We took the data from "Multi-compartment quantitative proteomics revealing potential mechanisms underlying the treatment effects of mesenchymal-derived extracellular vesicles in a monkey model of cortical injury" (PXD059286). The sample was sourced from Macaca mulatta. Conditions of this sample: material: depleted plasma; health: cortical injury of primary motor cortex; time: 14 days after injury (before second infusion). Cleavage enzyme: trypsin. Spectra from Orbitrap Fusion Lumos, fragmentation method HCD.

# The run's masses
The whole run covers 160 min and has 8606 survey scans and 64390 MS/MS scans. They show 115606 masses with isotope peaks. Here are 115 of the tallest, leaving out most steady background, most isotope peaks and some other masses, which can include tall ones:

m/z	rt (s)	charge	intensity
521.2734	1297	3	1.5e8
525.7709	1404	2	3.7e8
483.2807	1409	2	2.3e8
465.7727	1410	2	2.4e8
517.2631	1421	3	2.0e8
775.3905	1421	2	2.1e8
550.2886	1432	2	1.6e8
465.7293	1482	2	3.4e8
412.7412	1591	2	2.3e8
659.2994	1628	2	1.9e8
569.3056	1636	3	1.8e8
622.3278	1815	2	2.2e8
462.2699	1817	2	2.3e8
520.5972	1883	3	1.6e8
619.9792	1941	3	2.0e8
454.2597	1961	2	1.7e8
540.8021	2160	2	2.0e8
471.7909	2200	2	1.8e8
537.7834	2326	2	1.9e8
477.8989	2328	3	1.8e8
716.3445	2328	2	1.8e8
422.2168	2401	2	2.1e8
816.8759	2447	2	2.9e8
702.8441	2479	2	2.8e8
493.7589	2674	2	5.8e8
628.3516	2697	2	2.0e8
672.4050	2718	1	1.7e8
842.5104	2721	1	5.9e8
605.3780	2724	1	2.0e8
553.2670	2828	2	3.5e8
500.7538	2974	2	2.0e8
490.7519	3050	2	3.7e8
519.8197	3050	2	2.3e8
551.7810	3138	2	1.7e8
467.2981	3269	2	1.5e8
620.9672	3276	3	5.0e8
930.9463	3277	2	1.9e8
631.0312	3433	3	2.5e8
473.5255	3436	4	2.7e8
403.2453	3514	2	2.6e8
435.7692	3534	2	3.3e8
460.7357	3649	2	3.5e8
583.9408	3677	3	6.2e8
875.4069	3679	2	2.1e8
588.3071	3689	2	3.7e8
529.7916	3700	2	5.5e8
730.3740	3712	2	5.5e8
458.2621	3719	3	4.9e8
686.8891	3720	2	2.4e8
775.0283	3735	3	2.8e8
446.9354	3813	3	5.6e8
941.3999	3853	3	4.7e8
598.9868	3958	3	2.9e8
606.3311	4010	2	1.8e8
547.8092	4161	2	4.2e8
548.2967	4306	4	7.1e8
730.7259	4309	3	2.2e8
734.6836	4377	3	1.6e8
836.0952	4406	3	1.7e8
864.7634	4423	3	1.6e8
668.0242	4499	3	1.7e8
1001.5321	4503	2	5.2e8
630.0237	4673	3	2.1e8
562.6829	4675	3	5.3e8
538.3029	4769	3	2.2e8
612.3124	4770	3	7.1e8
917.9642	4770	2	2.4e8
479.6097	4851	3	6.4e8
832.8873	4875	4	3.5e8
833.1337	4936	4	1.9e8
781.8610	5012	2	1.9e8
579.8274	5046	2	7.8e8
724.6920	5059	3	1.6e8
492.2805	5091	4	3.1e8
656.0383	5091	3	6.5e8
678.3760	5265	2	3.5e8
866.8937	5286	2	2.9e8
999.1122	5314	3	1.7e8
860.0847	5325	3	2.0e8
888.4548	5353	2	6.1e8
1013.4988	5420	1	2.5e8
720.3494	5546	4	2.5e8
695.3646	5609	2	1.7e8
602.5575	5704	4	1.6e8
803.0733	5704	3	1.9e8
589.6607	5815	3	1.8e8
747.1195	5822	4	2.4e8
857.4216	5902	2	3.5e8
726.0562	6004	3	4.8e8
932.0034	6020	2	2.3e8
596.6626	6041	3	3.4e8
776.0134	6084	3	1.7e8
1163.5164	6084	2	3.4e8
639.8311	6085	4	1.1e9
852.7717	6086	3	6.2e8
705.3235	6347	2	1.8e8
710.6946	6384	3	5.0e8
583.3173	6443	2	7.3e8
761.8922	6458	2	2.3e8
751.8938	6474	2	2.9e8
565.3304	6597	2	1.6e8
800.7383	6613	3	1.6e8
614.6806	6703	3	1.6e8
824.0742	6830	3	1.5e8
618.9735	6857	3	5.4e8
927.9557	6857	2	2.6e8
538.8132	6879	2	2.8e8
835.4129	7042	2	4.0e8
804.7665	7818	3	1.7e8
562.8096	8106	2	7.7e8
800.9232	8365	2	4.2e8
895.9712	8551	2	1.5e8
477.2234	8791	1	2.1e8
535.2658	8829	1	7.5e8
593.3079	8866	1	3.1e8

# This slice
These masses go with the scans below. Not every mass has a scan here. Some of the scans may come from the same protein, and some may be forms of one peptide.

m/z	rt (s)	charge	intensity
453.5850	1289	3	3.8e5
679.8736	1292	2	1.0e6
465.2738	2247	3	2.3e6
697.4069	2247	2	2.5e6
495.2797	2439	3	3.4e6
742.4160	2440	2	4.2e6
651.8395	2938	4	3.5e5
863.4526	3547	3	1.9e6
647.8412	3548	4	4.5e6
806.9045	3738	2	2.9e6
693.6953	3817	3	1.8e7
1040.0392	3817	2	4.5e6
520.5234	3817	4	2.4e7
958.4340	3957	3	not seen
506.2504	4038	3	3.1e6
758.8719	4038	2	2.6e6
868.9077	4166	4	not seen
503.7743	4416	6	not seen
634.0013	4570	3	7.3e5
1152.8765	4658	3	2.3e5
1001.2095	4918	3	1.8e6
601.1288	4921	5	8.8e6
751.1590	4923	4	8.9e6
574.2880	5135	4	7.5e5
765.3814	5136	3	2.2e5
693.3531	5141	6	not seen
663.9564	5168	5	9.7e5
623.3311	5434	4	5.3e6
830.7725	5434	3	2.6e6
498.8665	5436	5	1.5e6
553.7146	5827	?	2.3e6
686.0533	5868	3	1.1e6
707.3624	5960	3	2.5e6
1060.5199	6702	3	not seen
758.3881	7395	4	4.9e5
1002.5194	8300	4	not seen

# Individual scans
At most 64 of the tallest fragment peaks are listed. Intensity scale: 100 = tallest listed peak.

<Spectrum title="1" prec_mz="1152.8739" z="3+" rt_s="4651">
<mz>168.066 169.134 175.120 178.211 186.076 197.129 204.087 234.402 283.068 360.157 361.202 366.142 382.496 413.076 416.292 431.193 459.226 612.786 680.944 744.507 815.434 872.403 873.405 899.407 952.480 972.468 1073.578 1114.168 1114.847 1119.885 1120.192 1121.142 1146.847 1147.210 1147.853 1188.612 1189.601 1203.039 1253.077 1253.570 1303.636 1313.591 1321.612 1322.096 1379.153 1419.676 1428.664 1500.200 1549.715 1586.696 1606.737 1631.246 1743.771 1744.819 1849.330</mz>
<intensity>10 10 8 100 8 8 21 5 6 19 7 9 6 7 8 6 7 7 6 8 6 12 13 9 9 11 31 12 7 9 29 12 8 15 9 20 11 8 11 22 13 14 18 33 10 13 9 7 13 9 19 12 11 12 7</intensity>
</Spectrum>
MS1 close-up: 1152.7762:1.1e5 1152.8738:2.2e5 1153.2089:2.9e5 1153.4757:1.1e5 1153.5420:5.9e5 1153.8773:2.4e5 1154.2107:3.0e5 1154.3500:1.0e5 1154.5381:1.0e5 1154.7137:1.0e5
Possible identities:
1. VPFDAATLHTSTAMAAQHGMDDDGTGQKQIWR	0.90
Protein: Gelsolin (GSN, F7HP21)
Peak annotations: a2 = 169.134; y1 = 175.120; b2 = 197.129; internal PFD = 360.157; y2 = 361.202; internal PFDA = 431.193; b4 = 459.226; b8 = 815.434; y15^2 = 872.403; b9 = 952.480; y9 = 1073.578; parent-17^3 = 1147.210; y10 = 1188.612; y23^2 = 1253.077; y23^2 isotope = 1253.570; y11 = 1303.636; y24^2 = 1321.612; y26-18^2 = 1419.676; y26^2 = 1428.664; y13 = 1549.715; y14 = 1606.737; y15 = 1743.771

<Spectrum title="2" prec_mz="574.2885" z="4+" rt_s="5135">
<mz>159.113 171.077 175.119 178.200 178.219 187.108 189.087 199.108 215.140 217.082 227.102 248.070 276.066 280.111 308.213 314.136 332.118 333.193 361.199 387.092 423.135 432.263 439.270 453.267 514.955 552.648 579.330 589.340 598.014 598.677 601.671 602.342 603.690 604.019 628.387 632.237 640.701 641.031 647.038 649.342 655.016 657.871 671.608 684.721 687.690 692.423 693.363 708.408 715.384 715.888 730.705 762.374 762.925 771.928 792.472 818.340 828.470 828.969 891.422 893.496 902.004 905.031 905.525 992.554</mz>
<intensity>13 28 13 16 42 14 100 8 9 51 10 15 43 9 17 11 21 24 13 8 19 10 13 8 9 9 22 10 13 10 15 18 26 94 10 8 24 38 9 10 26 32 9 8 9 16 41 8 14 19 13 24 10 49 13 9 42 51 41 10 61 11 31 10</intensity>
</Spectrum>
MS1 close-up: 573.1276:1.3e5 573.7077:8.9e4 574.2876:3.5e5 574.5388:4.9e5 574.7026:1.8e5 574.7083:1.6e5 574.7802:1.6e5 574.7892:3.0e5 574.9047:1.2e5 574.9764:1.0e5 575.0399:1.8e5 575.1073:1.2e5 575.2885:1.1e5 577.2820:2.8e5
Possible identities:
1. SEDC[+57.0215]FILDHGKDGKIFVWK	0.99
Protein: Gelsolin (GSN, F7HP21)
Peak annotations: a2 = 189.087; b2 = 217.082; internal DC[+57.0215]-28 = 248.070; internal DC[+57.0215] = 276.066; y2 = 333.193; internal DC[+57.0215]F = 423.135; y3 = 432.263; y7^2 = 439.270; y13^3 = 514.955; y14^3 = 552.648; y4 = 579.330; y10^2 = 589.340; y15^3 = 601.671; y16^3 = 655.016; y11^2 = 657.871; y17^3 = 693.363; y12^2 = 715.384; y12^2 isotope = 715.888; y13-18^2 = 762.925; y13^2 = 771.928; y14^2 = 828.470; y14^2 isotope = 828.969; y15-17^2 = 893.496; y15^2 = 902.004; y8 = 992.554

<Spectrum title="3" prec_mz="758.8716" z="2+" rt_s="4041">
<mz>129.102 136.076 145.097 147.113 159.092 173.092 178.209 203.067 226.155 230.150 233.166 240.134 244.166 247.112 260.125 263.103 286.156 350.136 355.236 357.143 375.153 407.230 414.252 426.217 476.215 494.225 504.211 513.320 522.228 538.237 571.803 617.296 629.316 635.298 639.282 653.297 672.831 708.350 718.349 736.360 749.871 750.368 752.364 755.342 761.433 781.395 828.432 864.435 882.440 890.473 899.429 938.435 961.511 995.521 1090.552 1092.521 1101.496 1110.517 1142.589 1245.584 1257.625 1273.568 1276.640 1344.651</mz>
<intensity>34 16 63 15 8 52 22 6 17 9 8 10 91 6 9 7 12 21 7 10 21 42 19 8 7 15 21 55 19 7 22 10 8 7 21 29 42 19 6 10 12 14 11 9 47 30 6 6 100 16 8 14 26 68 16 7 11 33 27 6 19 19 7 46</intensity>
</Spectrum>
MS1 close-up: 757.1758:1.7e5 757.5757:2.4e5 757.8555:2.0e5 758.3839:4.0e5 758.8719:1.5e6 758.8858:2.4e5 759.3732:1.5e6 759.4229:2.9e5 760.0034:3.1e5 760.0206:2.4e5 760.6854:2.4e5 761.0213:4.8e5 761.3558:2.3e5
Possible identities:
1. TASDFITKMDYPK	0.99
Protein: Gelsolin (GSN, F7HP21)
Peak annotations: y1-18 = 129.102; immonium Y = 136.076; a2 = 145.097; y1 = 147.113; b2 = 173.092; internal SD = 203.067; y2-18 = 226.155; internal TK = 230.150; y2 = 244.166; b3 = 260.125; internal DF = 263.103; internal SDF = 350.136; b4-18 = 357.143; b4 = 375.153; y3 = 407.230; internal TKMD = 476.215; a5 = 494.225; b5-18 = 504.211; b5 = 522.228; internal KMDY = 538.237; y9^2 = 571.803; b6-18 = 617.296; y10^2 = 629.316; b6 = 635.298; y5 = 653.297; y11^2 = 672.831; y12^2 = 708.350; b7-18 = 718.349; b7 = 736.360; parent-18^2 = 749.871; parent-17^2 = 750.368; y6 = 781.395; b8 = 864.435; y7 = 882.440; y8 = 995.521; b10-18 = 1092.521; b10 = 1110.517; y9 = 1142.589; a11 = 1245.584; y10 = 1257.625; b11 = 1273.568; y11 = 1344.651

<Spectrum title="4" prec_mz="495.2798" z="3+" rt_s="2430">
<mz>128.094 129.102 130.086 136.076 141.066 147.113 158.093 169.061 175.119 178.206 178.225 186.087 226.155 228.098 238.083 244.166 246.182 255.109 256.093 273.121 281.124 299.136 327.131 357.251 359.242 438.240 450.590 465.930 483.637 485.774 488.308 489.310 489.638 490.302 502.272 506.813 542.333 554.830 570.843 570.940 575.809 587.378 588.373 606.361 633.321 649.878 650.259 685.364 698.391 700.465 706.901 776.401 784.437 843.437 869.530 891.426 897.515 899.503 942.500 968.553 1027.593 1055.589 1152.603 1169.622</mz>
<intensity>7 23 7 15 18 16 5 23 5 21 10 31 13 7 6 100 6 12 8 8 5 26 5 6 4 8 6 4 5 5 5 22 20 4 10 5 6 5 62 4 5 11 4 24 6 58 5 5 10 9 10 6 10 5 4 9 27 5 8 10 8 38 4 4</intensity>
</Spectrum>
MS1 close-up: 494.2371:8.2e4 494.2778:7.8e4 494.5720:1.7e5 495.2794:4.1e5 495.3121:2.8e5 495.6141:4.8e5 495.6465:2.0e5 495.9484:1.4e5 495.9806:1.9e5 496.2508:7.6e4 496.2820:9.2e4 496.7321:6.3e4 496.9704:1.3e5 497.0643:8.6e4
Possible identities:
1. ANSAGATRAVEVLPK	0.99
Protein: Gelsolin (GSN, F7HP21)
Peak annotations: y1-18 = 129.102; y1-17 = 130.086; y1 = 147.113; a2 = 158.093; b2-17 = 169.061; b2 = 186.087; y2-18 = 226.155; y2 = 244.166; b3-18 = 255.109; b3-17 = 256.093; b3 = 273.121; b4-17 = 327.131; y3 = 357.251; y9^2 = 506.813; y10^2 = 542.333; y11^2 = 570.843; y12^2 = 606.361; y13^2 = 649.878; y14-17^2 = 698.391; y14^2 = 706.901

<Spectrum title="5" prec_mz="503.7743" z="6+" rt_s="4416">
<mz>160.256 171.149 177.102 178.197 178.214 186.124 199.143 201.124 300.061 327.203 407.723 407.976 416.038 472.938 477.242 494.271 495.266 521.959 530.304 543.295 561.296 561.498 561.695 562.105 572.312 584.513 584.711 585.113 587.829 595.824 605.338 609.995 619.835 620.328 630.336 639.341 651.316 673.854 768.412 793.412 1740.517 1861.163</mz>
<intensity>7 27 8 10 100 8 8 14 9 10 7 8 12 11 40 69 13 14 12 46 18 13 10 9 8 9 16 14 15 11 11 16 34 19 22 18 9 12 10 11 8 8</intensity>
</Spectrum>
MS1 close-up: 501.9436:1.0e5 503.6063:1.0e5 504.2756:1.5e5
Possible identities:
1. VVQGKEPAHLMSLFGGKPM[+15.9949]IIYKGGTSR	0.90
Protein: Gelsolin (GSN, F7HP21)
Peak annotations: a2 = 171.149; internal GK = 186.124; b2 = 199.143; internal SL = 201.124; b3 = 327.203; y5 = 477.242; y14^3 = 494.271; b10^2 = 530.304; y15^3 = 543.295; b11^2 = 595.824; y6 = 605.338; y17^3 = 609.995; y11^2 = 619.835; b12-18^2 = 630.336; b12^2 = 639.341; y7 = 768.412

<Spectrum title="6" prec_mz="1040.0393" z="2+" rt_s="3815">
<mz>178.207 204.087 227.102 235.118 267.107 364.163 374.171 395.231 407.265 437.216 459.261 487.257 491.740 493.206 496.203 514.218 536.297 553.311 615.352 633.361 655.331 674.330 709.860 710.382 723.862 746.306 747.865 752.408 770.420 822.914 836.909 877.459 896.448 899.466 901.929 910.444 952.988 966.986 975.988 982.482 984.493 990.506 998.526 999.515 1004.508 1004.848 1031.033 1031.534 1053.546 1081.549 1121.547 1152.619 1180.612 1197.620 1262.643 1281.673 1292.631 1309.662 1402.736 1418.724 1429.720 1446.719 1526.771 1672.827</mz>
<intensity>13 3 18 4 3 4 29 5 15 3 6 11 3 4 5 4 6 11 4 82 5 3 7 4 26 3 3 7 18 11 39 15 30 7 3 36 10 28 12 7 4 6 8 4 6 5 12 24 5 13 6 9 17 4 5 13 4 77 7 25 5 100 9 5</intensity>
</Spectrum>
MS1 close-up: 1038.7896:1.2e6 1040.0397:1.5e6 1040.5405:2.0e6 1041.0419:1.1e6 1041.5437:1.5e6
Possible identities:
1. VPEARPNSMVVEHPEFLK	0.99
Protein: Gelsolin (GSN, F7HP21)
Peak annotations: internal PE = 227.102; internal HP = 235.118; internal EH = 267.107; internal EHP = 364.163; internal PEF = 374.171; y3 = 407.265; internal PEFL = 487.257; b9^2 = 491.740; internal EHPE = 493.206; b5 = 553.311; y5-18 = 615.352; y5 = 633.361; b12^2 = 655.331; b13^2 = 723.862; y6-18 = 752.408; y6 = 770.420; b15^2 = 836.909; y15^2 = 877.459; y7 = 899.466; b16-17^2 = 901.929; b16^2 = 910.444; b17^2 = 966.986; b9 = 982.482; y17^2 = 990.506; y8 = 998.526; parent-18^2 = 1031.033; parent-17^2 = 1031.534; a10 = 1053.546; b10 = 1081.549; a11 = 1152.619; b11 = 1180.612; b12-17 = 1292.631; b12 = 1309.662; a13 = 1418.724; y12 = 1429.720; b13 = 1446.719; y13 = 1526.771; b15 = 1672.827

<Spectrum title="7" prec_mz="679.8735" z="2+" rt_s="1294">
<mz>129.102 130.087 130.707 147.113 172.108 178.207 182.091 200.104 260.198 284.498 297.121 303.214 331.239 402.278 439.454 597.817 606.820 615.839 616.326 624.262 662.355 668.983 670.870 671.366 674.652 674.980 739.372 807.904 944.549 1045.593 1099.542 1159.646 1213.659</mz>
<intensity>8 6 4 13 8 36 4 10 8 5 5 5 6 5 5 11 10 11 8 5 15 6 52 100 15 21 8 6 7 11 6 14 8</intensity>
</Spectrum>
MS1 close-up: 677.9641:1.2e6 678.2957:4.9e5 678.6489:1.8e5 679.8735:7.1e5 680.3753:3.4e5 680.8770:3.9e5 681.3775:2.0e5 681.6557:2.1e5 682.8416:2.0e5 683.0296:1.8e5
Possible identities:
1. QANTEERKAALK	0.99
Protein: Gelsolin (GSN, F7HP21)
Peak annotations: y1-18 = 129.102; y1-17 = 130.087; y1 = 147.113; a2 = 172.108; b2-18 = 182.091; b2 = 200.104; y2 = 260.198; b3-17 = 297.121; y3 = 331.239; y4 = 402.278; b11-18^2 = 597.817; b11^2 = 606.820; y11^2 = 615.839; parent-18^2 = 670.870; parent-17^2 = 671.366; y8 = 944.549; y9 = 1045.593; b10 = 1099.542; y10 = 1159.646; y11-17 = 1213.659

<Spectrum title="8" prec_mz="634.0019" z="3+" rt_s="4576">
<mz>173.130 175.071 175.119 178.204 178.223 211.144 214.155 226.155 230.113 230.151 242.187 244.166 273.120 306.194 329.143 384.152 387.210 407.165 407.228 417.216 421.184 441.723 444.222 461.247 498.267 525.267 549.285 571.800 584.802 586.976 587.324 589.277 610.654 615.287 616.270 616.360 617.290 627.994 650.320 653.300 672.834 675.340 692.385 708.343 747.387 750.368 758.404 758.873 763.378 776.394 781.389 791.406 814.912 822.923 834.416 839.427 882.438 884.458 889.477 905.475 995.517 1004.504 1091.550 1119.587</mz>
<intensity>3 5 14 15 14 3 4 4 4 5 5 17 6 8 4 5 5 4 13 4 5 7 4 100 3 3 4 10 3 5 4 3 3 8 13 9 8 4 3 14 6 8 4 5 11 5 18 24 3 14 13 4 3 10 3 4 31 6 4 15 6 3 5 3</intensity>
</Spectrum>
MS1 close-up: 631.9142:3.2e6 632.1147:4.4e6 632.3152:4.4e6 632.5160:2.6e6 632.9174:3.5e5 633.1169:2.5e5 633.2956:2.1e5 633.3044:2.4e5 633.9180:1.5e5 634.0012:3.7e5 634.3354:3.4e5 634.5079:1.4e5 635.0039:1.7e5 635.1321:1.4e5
Relative to scan 3, this peptide measures about 383.26 Da heavier. Recurring here: scan 3's y3, y5, y6, y7, y8, y9^2, y11^2 and y12^2. Shifted by that mass: that scan's b4 to 758.404 (b8 here), b5 to 905.475 (b9 here).
Possible identities:
1. AALKTASDFITKMDYPK	0.99
Protein: Gelsolin (GSN, F7HP21)
Peak annotations: y2-18 = 226.155; y2 = 244.166; y3 = 407.228; y7^2 = 441.723; y8^2 = 498.267; y9^2 = 571.800; parent-18^3 = 627.994; y5 = 653.300; y11^2 = 672.834; y12^2 = 708.343; b14^2 = 747.387; y13-17^2 = 750.368; b8 = 758.404; y13^2 = 758.873; y6-18 = 763.378; y6 = 781.389; y14^2 = 822.923; y7 = 882.438; b9 = 905.475; y8 = 995.517; b11 = 1119.587

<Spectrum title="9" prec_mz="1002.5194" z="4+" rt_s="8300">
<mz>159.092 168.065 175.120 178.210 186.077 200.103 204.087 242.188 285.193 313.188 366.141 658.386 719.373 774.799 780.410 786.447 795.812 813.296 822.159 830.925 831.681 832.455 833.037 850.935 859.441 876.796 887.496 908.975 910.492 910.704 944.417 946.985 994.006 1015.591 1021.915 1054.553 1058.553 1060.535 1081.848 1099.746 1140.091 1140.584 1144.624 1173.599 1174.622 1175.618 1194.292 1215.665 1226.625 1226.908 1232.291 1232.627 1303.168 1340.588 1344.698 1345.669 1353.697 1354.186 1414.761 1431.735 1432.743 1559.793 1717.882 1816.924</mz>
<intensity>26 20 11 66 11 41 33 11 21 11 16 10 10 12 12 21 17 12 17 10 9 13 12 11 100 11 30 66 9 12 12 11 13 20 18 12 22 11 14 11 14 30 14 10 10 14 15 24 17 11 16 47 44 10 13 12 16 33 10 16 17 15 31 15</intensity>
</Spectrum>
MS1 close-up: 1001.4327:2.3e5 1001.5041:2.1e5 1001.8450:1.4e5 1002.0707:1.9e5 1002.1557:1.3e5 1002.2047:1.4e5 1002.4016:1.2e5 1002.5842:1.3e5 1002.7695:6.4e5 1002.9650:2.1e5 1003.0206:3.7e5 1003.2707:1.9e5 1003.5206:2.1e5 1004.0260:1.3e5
Possible identities:
1. AGALNSNDAFVLKTPSAAYLWVGTGASEAEKTGAQELLR	0.99
Protein: Gelsolin (GSN, F7HP21)
Peak annotations: immonium W = 159.092; y1 = 175.120; b3 = 200.103; internal LK = 242.188; a4 = 285.193; b4 = 313.188; y5 = 658.386; y15^2 = 780.410; y7 = 786.447; y16^2 = 830.925; y17-17^2 = 850.935; y17^2 = 859.441; y8 = 887.496; y18^2 = 908.975; b10-17 = 944.417; b20-18^2 = 994.006; y9 = 1015.591; y20^2 = 1058.553; y21^2 = 1140.091; y21^2 isotope = 1140.584; y10 = 1144.624; b12 = 1173.599; y22^2 = 1175.618; y34^3 = 1194.292; y11 = 1215.665; y35^3 = 1232.291; y35^3 isotope = 1232.627; y25^2 = 1303.168; y12 = 1344.698; y26^2 = 1353.697; y13 = 1431.735; y13 isotope = 1432.743; y15 = 1559.793; y17 = 1717.882; y18 = 1816.924

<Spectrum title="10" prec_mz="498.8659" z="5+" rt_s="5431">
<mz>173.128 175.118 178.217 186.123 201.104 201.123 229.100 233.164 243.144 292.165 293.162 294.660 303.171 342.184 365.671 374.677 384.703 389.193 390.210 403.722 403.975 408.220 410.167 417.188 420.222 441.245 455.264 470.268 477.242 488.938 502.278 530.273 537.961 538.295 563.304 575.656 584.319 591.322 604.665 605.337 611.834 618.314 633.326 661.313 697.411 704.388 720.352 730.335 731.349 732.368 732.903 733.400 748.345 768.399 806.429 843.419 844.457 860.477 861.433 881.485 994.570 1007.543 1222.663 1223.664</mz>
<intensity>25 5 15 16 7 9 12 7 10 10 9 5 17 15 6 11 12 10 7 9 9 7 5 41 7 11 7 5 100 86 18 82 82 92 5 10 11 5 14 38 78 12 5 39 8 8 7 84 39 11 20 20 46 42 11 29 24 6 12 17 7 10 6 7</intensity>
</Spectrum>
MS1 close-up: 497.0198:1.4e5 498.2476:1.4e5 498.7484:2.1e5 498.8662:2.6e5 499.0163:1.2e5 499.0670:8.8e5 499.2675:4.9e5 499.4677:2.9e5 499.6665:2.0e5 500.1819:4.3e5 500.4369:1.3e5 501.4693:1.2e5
Against scan 5, this peptide measures about 527.31 Da lighter. The peaks in common include that scan's y5, y6 and y7.
Possible identities:
1. EPAHLMSLFGGKPMIIYKGGTSR	0.99
Protein: Gelsolin (GSN, F7HP21)
Peak annotations: internal SL-28 = 173.128; y1 = 175.118; internal GK = 186.123; internal PM-28 = 201.104; internal SL = 201.123; internal PM = 229.100; internal GGK = 243.144; internal YK = 292.165; y6-17^2 = 294.660; y6^2 = 303.171; internal PMI = 342.184; b7-18^2 = 374.677; y7^2 = 384.703; internal FGGK = 390.210; b4-18 = 417.188; y4 = 420.222; y8^2 = 441.245; y5 = 477.242; y14^3 = 488.938; b5-18 = 530.273; y15^3 = 537.961; y15^3 isotope = 538.295; y10^2 = 563.304; y16^3 = 575.656; y17^3 = 604.665; y6 = 605.337; y11^2 = 611.834; b6-18 = 661.313; y13^2 = 704.388; y14^2 = 732.903; y14^2 isotope = 733.400; b7-18 = 748.345; y7 = 768.399; y15^2 = 806.429; b8-18 = 861.433; y8 = 881.485; y9 = 994.570; b18^2 = 1007.543; y11 = 1222.663; y11 isotope = 1223.664

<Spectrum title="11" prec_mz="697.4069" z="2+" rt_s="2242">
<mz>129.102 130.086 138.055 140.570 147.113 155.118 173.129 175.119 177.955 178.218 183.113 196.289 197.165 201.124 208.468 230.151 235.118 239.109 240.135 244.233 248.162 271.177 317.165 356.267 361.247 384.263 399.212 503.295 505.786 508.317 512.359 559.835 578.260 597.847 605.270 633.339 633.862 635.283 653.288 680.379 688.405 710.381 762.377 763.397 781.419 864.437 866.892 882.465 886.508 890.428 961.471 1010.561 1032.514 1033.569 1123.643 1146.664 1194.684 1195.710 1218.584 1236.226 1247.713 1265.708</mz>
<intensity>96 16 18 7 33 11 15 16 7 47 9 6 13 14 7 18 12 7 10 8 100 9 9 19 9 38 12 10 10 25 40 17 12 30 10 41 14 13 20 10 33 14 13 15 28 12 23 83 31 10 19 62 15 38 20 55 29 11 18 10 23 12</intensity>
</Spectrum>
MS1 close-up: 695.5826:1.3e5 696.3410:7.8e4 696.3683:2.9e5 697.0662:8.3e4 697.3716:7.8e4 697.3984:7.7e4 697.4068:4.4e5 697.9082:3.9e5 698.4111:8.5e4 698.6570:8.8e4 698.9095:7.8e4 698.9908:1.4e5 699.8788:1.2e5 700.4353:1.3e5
Possible identities:
1. KAALKTASDFITK	0.99
Protein: Gelsolin (GSN, F7HP21)
Peak annotations: y1-18 = 129.102; y1-17 = 130.086; y1 = 147.113; b2-17 = 183.113; y2-18 = 230.151; y2 = 248.162; b3 = 271.177; a4 = 356.267; y3 = 361.247; b4 = 384.263; y9^2 = 505.786; y4 = 508.317; b5 = 512.359; y11^2 = 597.847; parent-18^2 = 688.405; y6 = 710.381; y7-18 = 763.397; y7 = 781.419; y8 = 882.465; b9 = 886.508; y9 = 1010.561; b10 = 1033.569; y10 = 1123.643; b11 = 1146.664; y11 = 1194.684; b12 = 1247.713; y12 = 1265.708

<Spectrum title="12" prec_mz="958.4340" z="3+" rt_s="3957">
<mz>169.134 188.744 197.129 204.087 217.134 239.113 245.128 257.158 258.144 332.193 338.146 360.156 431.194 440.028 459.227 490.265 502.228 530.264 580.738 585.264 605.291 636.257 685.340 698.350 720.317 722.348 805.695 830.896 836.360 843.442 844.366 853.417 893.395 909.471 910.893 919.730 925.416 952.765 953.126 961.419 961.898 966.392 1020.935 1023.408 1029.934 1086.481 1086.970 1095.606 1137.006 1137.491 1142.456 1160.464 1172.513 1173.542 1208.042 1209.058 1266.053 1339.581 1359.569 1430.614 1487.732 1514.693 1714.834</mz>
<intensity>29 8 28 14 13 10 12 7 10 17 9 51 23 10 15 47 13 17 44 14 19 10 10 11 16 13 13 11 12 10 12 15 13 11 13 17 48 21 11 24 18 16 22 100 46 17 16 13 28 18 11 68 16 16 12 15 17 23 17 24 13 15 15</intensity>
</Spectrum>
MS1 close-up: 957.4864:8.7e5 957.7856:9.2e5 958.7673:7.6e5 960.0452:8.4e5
Relative to scan 1, this peptide measures about 583.32 Da lighter. Recurring here: scan 1's b2 and b4. Moved by the same mass: that scan's y9 to 490.265 (y5 here), y10 to 605.291 (y6 here), y11 to 720.317 (y7 here), y13 to 966.392 (y9 here), y14 to 1023.408 (y10 here).
Possible identities:
1. VPFDAATLHTSTAMAAQHGMDDDGTGQK	0.99
Protein: Gelsolin (GSN, F7HP21)
Peak annotations: a2 = 169.134; b2 = 197.129; internal PF-28 = 217.134; internal HT = 239.113; internal PF = 245.128; y2-17 = 258.144; y3 = 332.193; internal PFD = 360.156; internal PFDA = 431.194; b4 = 459.227; y5 = 490.265; b5 = 530.264; y11^2 = 580.738; y6 = 605.291; y12-17^2 = 636.257; y7 = 720.317; b14^2 = 722.348; y18^2 = 910.893; y27^3 = 925.416; parent-17^3 = 952.765; y19^2 = 961.419; y9 = 966.392; y20-18^2 = 1020.935; y10 = 1023.408; y20^2 = 1029.934; y21^2 = 1086.481; y22^2 = 1137.006; y11-18 = 1142.456; y11 = 1160.464; y23^2 = 1172.513; y24^2 = 1208.042; y13 = 1359.569; y14 = 1430.614

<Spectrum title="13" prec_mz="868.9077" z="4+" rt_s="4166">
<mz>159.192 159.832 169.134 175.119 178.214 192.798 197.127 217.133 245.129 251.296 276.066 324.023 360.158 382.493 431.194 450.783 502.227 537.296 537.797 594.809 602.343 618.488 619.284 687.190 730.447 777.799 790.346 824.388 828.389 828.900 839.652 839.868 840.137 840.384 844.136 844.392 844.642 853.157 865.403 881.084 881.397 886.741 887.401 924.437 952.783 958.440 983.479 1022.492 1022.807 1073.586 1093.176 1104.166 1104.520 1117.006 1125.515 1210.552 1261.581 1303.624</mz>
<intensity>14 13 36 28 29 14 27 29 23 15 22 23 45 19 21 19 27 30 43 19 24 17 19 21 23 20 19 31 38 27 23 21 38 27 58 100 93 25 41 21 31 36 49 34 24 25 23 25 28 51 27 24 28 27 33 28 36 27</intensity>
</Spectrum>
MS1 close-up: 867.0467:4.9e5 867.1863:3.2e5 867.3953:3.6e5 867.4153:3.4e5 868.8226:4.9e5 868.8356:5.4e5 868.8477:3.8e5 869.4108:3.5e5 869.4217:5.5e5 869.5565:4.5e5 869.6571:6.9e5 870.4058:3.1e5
Possible identities:
1. VPFDAATLHTSTAM[+15.9949]AAQHGMDDDGTGQKQIWR	0.45
2. VPFDAATLHTSTAMAAQHGM[+15.9949]DDDGTGQKQIWR	0.40
Protein: Gelsolin (GSN, F7HP21)
Peak annotations, taking the likeliest candidate: a2 = 169.134; y1 = 175.119; b2 = 197.127; internal PFD = 360.158; internal PFDA = 431.194; internal PFDAA = 502.227; y9^2 = 537.296; y10^2 = 594.809; y4 = 602.343; y5 = 730.447; y31^4 = 844.136; y31^4 isotope = 844.392; y31^4 2nd isotope = 844.642; b17^2 = 865.403; y24^3 = 886.741; y25^3 = 924.437; y9 = 1073.586; y22^2 = 1210.552; y11 = 1303.624

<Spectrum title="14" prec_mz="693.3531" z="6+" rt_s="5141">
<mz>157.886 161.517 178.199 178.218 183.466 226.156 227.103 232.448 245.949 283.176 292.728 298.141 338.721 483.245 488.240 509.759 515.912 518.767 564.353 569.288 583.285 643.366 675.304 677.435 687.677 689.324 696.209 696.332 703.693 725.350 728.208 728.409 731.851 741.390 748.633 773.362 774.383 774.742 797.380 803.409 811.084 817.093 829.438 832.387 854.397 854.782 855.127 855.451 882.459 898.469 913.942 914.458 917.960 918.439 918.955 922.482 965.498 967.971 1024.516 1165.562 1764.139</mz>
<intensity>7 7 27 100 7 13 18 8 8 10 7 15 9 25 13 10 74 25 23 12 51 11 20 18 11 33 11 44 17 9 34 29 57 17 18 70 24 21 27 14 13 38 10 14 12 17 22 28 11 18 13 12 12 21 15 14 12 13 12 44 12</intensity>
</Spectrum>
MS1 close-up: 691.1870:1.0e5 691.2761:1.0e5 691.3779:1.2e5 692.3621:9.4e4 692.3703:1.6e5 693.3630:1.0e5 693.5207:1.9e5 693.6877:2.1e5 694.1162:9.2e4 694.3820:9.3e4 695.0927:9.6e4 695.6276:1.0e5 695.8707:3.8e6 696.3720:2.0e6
Possible identities:
1. ARVHVSEEGAEPEAMLQVLGPKPALPAGTEDTAKEDAANR	0.90
Protein: Gelsolin (GSN, F7HP21)
Peak annotations: internal PK = 226.156; internal EP = 227.103; internal GPK = 283.176; internal AEP = 298.141; b9^2 = 483.245; y9^2 = 488.240; b10-18^2 = 509.759; y15^3 = 515.912; b10^2 = 518.767; b11^2 = 583.285; y6 = 675.304; y13^2 = 689.324; b13^2 = 696.332; y21^3 = 703.693; b14^2 = 731.851; y22^3 = 741.390; y15^2 = 773.362; b15^2 = 797.380; y7 = 803.409; y24^3 = 817.093; y25^3 = 854.782; y26^3 = 898.469; y18^2 = 913.942; b9 = 965.498; b11 = 1165.562

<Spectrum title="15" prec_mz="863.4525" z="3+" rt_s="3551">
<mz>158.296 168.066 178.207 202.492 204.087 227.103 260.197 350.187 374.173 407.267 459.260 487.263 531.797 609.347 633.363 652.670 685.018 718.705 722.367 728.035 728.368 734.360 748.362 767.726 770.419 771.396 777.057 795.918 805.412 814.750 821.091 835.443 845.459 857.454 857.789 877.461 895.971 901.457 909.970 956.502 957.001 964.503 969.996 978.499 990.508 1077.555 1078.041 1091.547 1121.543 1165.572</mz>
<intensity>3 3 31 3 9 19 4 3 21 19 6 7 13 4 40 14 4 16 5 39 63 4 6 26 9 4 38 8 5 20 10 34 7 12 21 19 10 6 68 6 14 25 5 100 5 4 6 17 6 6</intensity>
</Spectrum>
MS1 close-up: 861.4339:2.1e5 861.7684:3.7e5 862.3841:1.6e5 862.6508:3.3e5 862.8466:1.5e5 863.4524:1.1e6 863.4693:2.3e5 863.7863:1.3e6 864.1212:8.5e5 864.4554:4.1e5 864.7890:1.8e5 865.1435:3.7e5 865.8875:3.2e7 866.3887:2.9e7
Against scan 6, the neutral mass is about 509.27 Da heavier. The peaks in common include that scan's y3, y5, y6, y15^2 and y17^2. Shifted by that mass, divided by the ion's charge: scan 6's b12^2 to 909.970 (b17^2 here), b13^2 to 978.499 (b18^2 here), b15^2 to 1091.547 (b20^2 here).
Possible identities:
1. APQGRVPEARPNSMVVEHPEFLK	0.90
Protein: Gelsolin (GSN, F7HP21)
Peak annotations: internal PE = 227.103; y2 = 260.197; internal PEF = 374.173; y3 = 407.267; b10^2 = 531.797; b6 = 609.347; y5 = 633.363; y6 = 770.419; b15^2 = 795.918; b8 = 835.443; parent-18^3 = 857.454; parent-18^3 isotope = 857.789; y15^2 = 877.461; b17-17^2 = 901.457; b17^2 = 909.970; b18-17^2 = 969.996; b18^2 = 978.499; y17^2 = 990.508; b20^2 = 1091.547

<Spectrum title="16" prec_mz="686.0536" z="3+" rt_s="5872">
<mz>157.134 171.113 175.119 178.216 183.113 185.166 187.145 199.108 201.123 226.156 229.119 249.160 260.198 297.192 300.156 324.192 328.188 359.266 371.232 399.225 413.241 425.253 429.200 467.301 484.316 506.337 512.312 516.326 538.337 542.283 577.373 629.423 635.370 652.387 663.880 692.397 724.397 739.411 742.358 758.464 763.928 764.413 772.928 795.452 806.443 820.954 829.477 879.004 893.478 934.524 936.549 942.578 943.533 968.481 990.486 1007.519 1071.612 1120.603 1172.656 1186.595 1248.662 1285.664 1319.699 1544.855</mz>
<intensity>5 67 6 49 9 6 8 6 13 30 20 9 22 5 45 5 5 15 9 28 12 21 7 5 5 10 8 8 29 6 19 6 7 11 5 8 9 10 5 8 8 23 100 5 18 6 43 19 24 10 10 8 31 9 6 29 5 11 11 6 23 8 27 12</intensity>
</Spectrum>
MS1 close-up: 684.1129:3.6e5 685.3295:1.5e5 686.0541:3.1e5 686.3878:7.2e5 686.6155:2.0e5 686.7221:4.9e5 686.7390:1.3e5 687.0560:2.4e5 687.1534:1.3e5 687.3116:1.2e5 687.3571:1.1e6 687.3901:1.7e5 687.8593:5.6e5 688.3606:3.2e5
Possible identities:
1. AVEVLPKAGALNSNDAFVLK	0.99
Protein: Gelsolin (GSN, F7HP21)
Peak annotations: b2 = 171.113; internal VE-28 = 201.123; internal PK = 226.156; internal VE = 229.119; y2 = 260.198; internal PKA = 297.192; b3 = 300.156; internal VEV = 328.188; y3 = 359.266; a4 = 371.232; b4 = 399.225; internal PKAGA = 425.253; a5 = 484.316; y4 = 506.337; b5 = 512.312; internal PKAGAL = 538.337; y5 = 577.373; y6 = 692.397; y14^2 = 724.397; y15-18^2 = 763.928; y15-17^2 = 764.413; y15^2 = 772.928; y7 = 806.443; y16-17^2 = 820.954; y16^2 = 829.477; y17^2 = 879.004; y8 = 893.478; y18-18^2 = 934.524; b10 = 936.549; y18^2 = 943.533; y9-17 = 990.486; y9 = 1007.519; y10 = 1120.603; y12 = 1248.662; y13 = 1319.699; y15 = 1544.855

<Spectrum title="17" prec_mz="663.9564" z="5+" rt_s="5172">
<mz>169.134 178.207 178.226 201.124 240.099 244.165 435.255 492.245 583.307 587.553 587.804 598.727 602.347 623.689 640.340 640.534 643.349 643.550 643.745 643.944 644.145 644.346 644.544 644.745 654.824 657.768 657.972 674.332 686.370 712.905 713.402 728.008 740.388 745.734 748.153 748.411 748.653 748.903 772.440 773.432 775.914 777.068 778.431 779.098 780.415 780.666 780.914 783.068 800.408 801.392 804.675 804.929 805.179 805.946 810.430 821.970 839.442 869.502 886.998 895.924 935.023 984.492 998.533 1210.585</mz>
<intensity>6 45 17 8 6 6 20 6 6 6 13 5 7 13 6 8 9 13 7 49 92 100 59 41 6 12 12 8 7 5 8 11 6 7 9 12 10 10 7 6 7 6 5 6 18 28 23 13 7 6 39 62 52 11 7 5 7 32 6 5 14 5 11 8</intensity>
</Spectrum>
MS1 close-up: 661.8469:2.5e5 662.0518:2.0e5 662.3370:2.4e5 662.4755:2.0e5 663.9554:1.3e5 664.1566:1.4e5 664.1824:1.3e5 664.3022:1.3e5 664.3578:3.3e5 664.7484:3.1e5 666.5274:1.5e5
Possible identities:
1. VPEARPNSMVVEHPEFLKAGKEPGLQIWR at M+1	0.85
Protein: Gelsolin (GSN, F7HP21)
Peak annotations: a2 = 169.134; y7^2 = 435.255; y26^5 = 598.727; y4 = 602.347; y16^3 = 623.689; y28^5 = 643.944; y28^5 isotope = 644.145; y28^5 2nd isotope = 644.346; y28^5 3rd isotope = 644.544; y6 = 772.440; y20^3 = 778.431; y14^2 = 821.970; y7 = 869.502; y16^2 = 935.023; y8 = 998.533

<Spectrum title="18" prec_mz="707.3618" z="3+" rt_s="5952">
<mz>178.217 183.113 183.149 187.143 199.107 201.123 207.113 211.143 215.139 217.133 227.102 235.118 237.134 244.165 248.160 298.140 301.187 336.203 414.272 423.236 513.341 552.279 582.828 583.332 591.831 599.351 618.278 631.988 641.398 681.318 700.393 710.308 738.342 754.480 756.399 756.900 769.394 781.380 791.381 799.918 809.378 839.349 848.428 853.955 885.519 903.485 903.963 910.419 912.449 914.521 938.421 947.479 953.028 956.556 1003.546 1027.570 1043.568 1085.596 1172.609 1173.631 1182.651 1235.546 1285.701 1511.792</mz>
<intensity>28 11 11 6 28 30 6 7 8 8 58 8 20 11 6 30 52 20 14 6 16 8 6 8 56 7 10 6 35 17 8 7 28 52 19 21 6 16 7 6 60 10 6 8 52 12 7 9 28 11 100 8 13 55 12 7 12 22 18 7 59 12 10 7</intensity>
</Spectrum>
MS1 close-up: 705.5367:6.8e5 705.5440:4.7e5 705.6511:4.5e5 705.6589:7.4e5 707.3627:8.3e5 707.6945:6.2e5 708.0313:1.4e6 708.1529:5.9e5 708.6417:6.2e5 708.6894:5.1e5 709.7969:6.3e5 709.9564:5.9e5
Possible identities:
1. VHVSEEGAEPEAMLQVLGPK	0.99
Protein: Gelsolin (GSN, F7HP21)
Peak annotations: internal EP-28 = 199.107; internal EP = 227.102; b2 = 237.134; y2 = 244.165; internal AEP = 298.140; y3 = 301.187; b3 = 336.203; y4 = 414.272; b4 = 423.236; y5 = 513.341; b5 = 552.279; y11-18^2 = 582.828; y11-18^2 isotope = 583.332; y11^2 = 591.831; b12^2 = 618.278; y6 = 641.398; b6 = 681.318; b7 = 738.342; y7 = 754.480; a8 = 781.380; b8 = 809.378; y8 = 885.519; a9 = 910.419; b9 = 938.421; y9 = 956.556; y10 = 1085.596; y11 = 1182.651; b12 = 1235.546

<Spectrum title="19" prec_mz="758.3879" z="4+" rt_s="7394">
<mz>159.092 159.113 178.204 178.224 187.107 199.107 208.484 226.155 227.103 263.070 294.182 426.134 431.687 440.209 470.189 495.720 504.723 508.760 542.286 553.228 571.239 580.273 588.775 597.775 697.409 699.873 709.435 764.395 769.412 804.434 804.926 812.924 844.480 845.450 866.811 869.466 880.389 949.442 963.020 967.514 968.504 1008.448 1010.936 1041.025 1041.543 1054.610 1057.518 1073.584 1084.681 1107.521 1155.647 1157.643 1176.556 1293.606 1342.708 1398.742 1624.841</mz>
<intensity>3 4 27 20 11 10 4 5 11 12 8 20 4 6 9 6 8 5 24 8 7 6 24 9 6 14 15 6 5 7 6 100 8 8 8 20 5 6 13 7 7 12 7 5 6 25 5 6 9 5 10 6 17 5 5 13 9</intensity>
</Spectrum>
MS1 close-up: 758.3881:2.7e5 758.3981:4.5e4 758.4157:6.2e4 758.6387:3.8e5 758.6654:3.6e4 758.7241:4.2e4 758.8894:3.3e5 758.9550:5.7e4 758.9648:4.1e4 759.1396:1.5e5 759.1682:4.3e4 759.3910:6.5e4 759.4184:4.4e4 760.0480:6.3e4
Possible identities:
1. M[+15.9949]DYPKQTQVSVLPEGGETPLFKQFFK	0.99
Protein: Gelsolin (GSN, F7HP21)
Peak annotations: internal VS-28 = 159.113; internal VS = 187.107; internal TP = 199.107; internal PK = 226.155; internal PE = 227.103; b2 = 263.070; y2 = 294.182; b3 = 426.134; b7-18^2 = 431.687; internal PEGGE = 470.189; b8-18^2 = 495.720; b8^2 = 504.723; y14^3 = 542.286; internal PEGGET = 571.239; b10-18^2 = 588.775; b10^2 = 597.775; y5 = 697.409; y12^2 = 699.873; y13^2 = 764.395; y14^2 = 812.924; y6 = 844.480; y15^2 = 869.466; b7 = 880.389; b8 = 1008.448; y8 = 1054.610; b9 = 1107.521; y9 = 1155.647; b11 = 1293.606; b12-64 = 1342.708; y12 = 1398.742; y14 = 1624.841

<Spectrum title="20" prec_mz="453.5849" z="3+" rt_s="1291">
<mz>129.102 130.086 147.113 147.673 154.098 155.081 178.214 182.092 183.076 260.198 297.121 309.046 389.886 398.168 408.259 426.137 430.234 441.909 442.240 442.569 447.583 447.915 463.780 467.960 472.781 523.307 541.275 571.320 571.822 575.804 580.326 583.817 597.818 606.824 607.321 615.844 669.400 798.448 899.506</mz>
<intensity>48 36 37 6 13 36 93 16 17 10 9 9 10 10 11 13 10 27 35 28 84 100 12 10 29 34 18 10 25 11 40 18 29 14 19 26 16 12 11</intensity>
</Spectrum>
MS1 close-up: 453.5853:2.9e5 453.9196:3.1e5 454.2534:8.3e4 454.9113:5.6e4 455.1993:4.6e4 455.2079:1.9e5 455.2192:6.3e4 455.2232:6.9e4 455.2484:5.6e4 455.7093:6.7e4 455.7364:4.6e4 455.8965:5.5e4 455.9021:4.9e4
Same neutral mass as scan 7, at another charge and at about the same time. Shared peaks include scan 7's b11^2, y1, y2 and y11^2.
Possible identities:
1. QANTEERKAALK	0.99
Protein: Gelsolin (GSN, F7HP21)
Peak annotations: y1-18 = 129.102; y1-17 = 130.086; y1 = 147.113; b2-18 = 182.092; b2-17 = 183.076; y2 = 260.198; b3-17 = 297.121; b4-17 = 398.168; y7^2 = 408.259; parent-18^3 = 447.583; parent-17^3 = 447.915; y8-18^2 = 463.780; y8^2 = 472.781; y9^2 = 523.307; b10-18^2 = 541.275; y10-18^2 = 571.320; y10^2 = 580.326; b11-18^2 = 597.818; b11^2 = 606.824; b11^2 isotope = 607.321; y11^2 = 615.844

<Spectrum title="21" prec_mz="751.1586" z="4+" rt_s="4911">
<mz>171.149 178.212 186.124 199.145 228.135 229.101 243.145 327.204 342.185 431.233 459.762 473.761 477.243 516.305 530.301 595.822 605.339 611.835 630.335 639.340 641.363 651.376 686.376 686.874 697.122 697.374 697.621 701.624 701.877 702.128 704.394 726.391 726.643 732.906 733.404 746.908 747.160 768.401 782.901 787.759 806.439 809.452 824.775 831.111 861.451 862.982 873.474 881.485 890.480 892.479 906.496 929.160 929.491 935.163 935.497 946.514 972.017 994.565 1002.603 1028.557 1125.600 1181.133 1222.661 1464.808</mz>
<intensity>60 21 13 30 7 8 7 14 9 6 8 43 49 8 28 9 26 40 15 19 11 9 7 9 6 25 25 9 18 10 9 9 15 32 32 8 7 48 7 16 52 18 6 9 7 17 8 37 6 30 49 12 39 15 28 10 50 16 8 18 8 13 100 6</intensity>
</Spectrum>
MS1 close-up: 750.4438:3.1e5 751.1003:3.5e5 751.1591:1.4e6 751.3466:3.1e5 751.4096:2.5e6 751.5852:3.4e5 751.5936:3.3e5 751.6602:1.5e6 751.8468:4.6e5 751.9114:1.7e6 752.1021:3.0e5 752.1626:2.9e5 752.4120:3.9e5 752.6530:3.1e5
Relative to scan 5, this peptide measures about 16.00 Da lighter. Recurring here: that scan's b2, b3, b10^2, b11^2, b12^2, y5, y6 and y7. Moved by the same mass, divided by the ion's charge: that scan's y11^2 to 611.835.
Possible identities:
1. VVQGKEPAHLMSLFGGKPMIIYKGGTSR	0.99
Protein: Gelsolin (GSN, F7HP21)
Peak annotations: a2 = 171.149; internal GK = 186.124; b2 = 199.145; internal VQ = 228.135; internal PM = 229.101; internal GGK = 243.145; b3 = 327.204; internal PMI = 342.185; b9^2 = 473.761; y5 = 477.243; b10^2 = 530.301; b11^2 = 595.822; y6 = 605.339; y11^2 = 611.835; b12-18^2 = 630.335; b12^2 = 639.340; b6 = 641.363; b13-18^2 = 686.874; y26^4 = 701.624; y26^4 isotope = 701.877; y26^4 2nd isotope = 702.128; y13^2 = 704.394; y27^4 = 726.391; y27^4 isotope = 726.643; y14^2 = 732.906; y14^2 isotope = 733.404; parent-17^4 = 746.908; parent-17^4 isotope = 747.160; y7 = 768.401; y22^3 = 787.759; y15^2 = 806.439; b8 = 809.452; y16^2 = 862.982; y24^3 = 873.474; y8 = 881.485; b17^2 = 890.480; y25^3 = 892.479; y17^2 = 906.496; b9-17 = 929.491; y26^3 = 935.163; y26^3 isotope = 935.497; b9 = 946.514; y18^2 = 972.017; y9 = 994.565; y19^2 = 1028.557; y10 = 1125.600; y22^2 = 1181.133; y11 = 1222.661; y14 = 1464.808

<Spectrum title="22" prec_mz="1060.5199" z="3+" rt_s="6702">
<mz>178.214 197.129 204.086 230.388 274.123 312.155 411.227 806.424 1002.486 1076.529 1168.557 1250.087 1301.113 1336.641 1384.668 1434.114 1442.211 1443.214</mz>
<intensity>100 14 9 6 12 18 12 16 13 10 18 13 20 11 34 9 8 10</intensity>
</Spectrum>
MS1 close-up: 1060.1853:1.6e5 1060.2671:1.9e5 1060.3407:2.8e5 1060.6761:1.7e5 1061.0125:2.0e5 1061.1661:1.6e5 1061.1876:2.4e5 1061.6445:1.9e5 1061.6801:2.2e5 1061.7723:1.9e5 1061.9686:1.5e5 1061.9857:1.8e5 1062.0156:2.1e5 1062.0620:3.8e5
Possible identities:
1. VPVDPATYGQFYGGDSYIILYNYRHGGR at M+1	0.60
Protein: Gelsolin (GSN, F7HP21), if the peptide is right
Peak annotations: b2 = 197.129; internal PVD = 312.155; b4 = 411.227; y13^2 = 806.424; y17^2 = 1002.486; y20^2 = 1168.557; y21^2 = 1250.087; y24^2 = 1384.668

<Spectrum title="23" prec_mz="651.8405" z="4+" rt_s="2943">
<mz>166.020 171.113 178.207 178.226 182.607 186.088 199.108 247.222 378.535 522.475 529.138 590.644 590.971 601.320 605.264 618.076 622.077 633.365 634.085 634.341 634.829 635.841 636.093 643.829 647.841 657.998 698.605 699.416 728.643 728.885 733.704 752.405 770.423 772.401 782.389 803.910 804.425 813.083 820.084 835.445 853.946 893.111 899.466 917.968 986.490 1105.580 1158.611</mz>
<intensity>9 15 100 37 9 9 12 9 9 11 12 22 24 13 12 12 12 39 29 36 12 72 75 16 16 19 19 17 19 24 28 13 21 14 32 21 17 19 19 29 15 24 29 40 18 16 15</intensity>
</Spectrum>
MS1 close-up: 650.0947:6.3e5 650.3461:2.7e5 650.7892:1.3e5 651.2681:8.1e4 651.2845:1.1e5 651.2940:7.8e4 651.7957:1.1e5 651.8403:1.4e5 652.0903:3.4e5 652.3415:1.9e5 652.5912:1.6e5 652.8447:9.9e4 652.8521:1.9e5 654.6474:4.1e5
Compared with scan 15, this peptide measures about 16.00 Da heavier. Recurring here: scan 15's b8, y5 and y6. Moved by the same mass, divided by the ion's charge: scan 15's b15^2 to 803.910, b17^2 to 917.968, b18^2 to 986.490.
Possible identities:
1. APQGRVPEARPNSM[+15.9949]VVEHPEFLK	0.90
Protein: Gelsolin (GSN, F7HP21)
Peak annotations: y15^3 = 590.644; y5 = 633.365; y22^4 = 634.085; y22^4 isotope = 634.341; parent-64^4 = 635.841; parent-64^4 isotope = 636.093; b18^3 = 657.998; y6-18 = 752.405; y6 = 770.423; b21^3 = 782.389; b15^2 = 803.910; b22^3 = 820.084; b8 = 835.445; y7 = 899.466; b17^2 = 917.968; b18^2 = 986.490

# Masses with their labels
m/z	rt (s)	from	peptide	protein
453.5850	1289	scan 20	QANTEERKAALK	GSN
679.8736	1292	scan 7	QANTEERKAALK	GSN
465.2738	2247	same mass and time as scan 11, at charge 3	KAALKTASDFITK	GSN
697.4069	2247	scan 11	KAALKTASDFITK	GSN
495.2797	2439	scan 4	ANSAGATRAVEVLPK	GSN
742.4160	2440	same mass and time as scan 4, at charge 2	ANSAGATRAVEVLPK	GSN
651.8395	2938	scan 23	APQGRVPEARPNSM[+15.9949]VVEHPEFLK	GSN
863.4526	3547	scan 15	APQGRVPEARPNSMVVEHPEFLK	GSN
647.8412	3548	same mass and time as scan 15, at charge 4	APQGRVPEARPNSMVVEHPEFLK	GSN
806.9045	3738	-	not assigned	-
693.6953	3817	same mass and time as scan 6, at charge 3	VPEARPNSMVVEHPEFLK	GSN
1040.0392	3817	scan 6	VPEARPNSMVVEHPEFLK	GSN
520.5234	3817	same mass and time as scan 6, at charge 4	VPEARPNSMVVEHPEFLK	GSN
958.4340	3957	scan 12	VPFDAATLHTSTAMAAQHGMDDDGTGQK	GSN
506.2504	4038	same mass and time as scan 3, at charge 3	TASDFITKMDYPK	GSN
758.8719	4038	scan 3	TASDFITKMDYPK	GSN
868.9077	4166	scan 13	VPFDAATLHTSTAM[+15.9949]AAQHGMDDDGTGQKQIWR (site uncertain)	GSN
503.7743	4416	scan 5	VVQGKEPAHLMSLFGGKPM[+15.9949]IIYKGGTSR	GSN
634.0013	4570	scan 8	AALKTASDFITKMDYPK	GSN
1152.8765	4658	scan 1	VPFDAATLHTSTAMAAQHGMDDDGTGQKQIWR	GSN
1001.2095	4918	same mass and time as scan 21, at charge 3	VVQGKEPAHLMSLFGGKPMIIYKGGTSR	GSN
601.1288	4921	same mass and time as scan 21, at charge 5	VVQGKEPAHLMSLFGGKPMIIYKGGTSR	GSN
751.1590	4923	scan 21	VVQGKEPAHLMSLFGGKPMIIYKGGTSR	GSN
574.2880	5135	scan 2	SEDC[+57.0215]FILDHGKDGKIFVWK	GSN
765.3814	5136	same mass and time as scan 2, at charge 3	SEDC[+57.0215]FILDHGKDGKIFVWK	GSN
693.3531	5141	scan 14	ARVHVSEEGAEPEAMLQVLGPKPALPAGTEDTAKEDAANR	GSN
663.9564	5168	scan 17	VPEARPNSMVVEHPEFLKAGKEPGLQIWR at M+1	GSN
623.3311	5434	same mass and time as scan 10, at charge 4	EPAHLMSLFGGKPMIIYKGGTSR	GSN
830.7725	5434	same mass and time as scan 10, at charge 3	EPAHLMSLFGGKPMIIYKGGTSR	GSN
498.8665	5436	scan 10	EPAHLMSLFGGKPMIIYKGGTSR	GSN
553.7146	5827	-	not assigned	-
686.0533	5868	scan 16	AVEVLPKAGALNSNDAFVLK	GSN
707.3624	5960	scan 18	VHVSEEGAEPEAMLQVLGPK	GSN
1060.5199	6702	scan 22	VPVDPATYGQFYGGDSYIILYNYRHGGR at M+1 (uncertain)	GSN, if the peptide is right
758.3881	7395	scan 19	M[+15.9949]DYPKQTQVSVLPEGGETPLFKQFFK	GSN
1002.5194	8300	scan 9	AGALNSNDAFVLKTPSAAYLWVGTGASEAEKTGAQELLR	GSN

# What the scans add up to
- Scans 1, 2, 3, 4, 5, 6, 7, 8, 9, 10, 11, 12, 13, 14, 15, 16, 17, 18, 19, 20, 21 and 23: 18 peptides of Gelsolin (GSN, F7HP21). These scans cover residues 66-99, 283-322, 355-373, 376-421, 447-478, 553-580 and 597-650 of its 809 residues. Scan 22 may belong here too.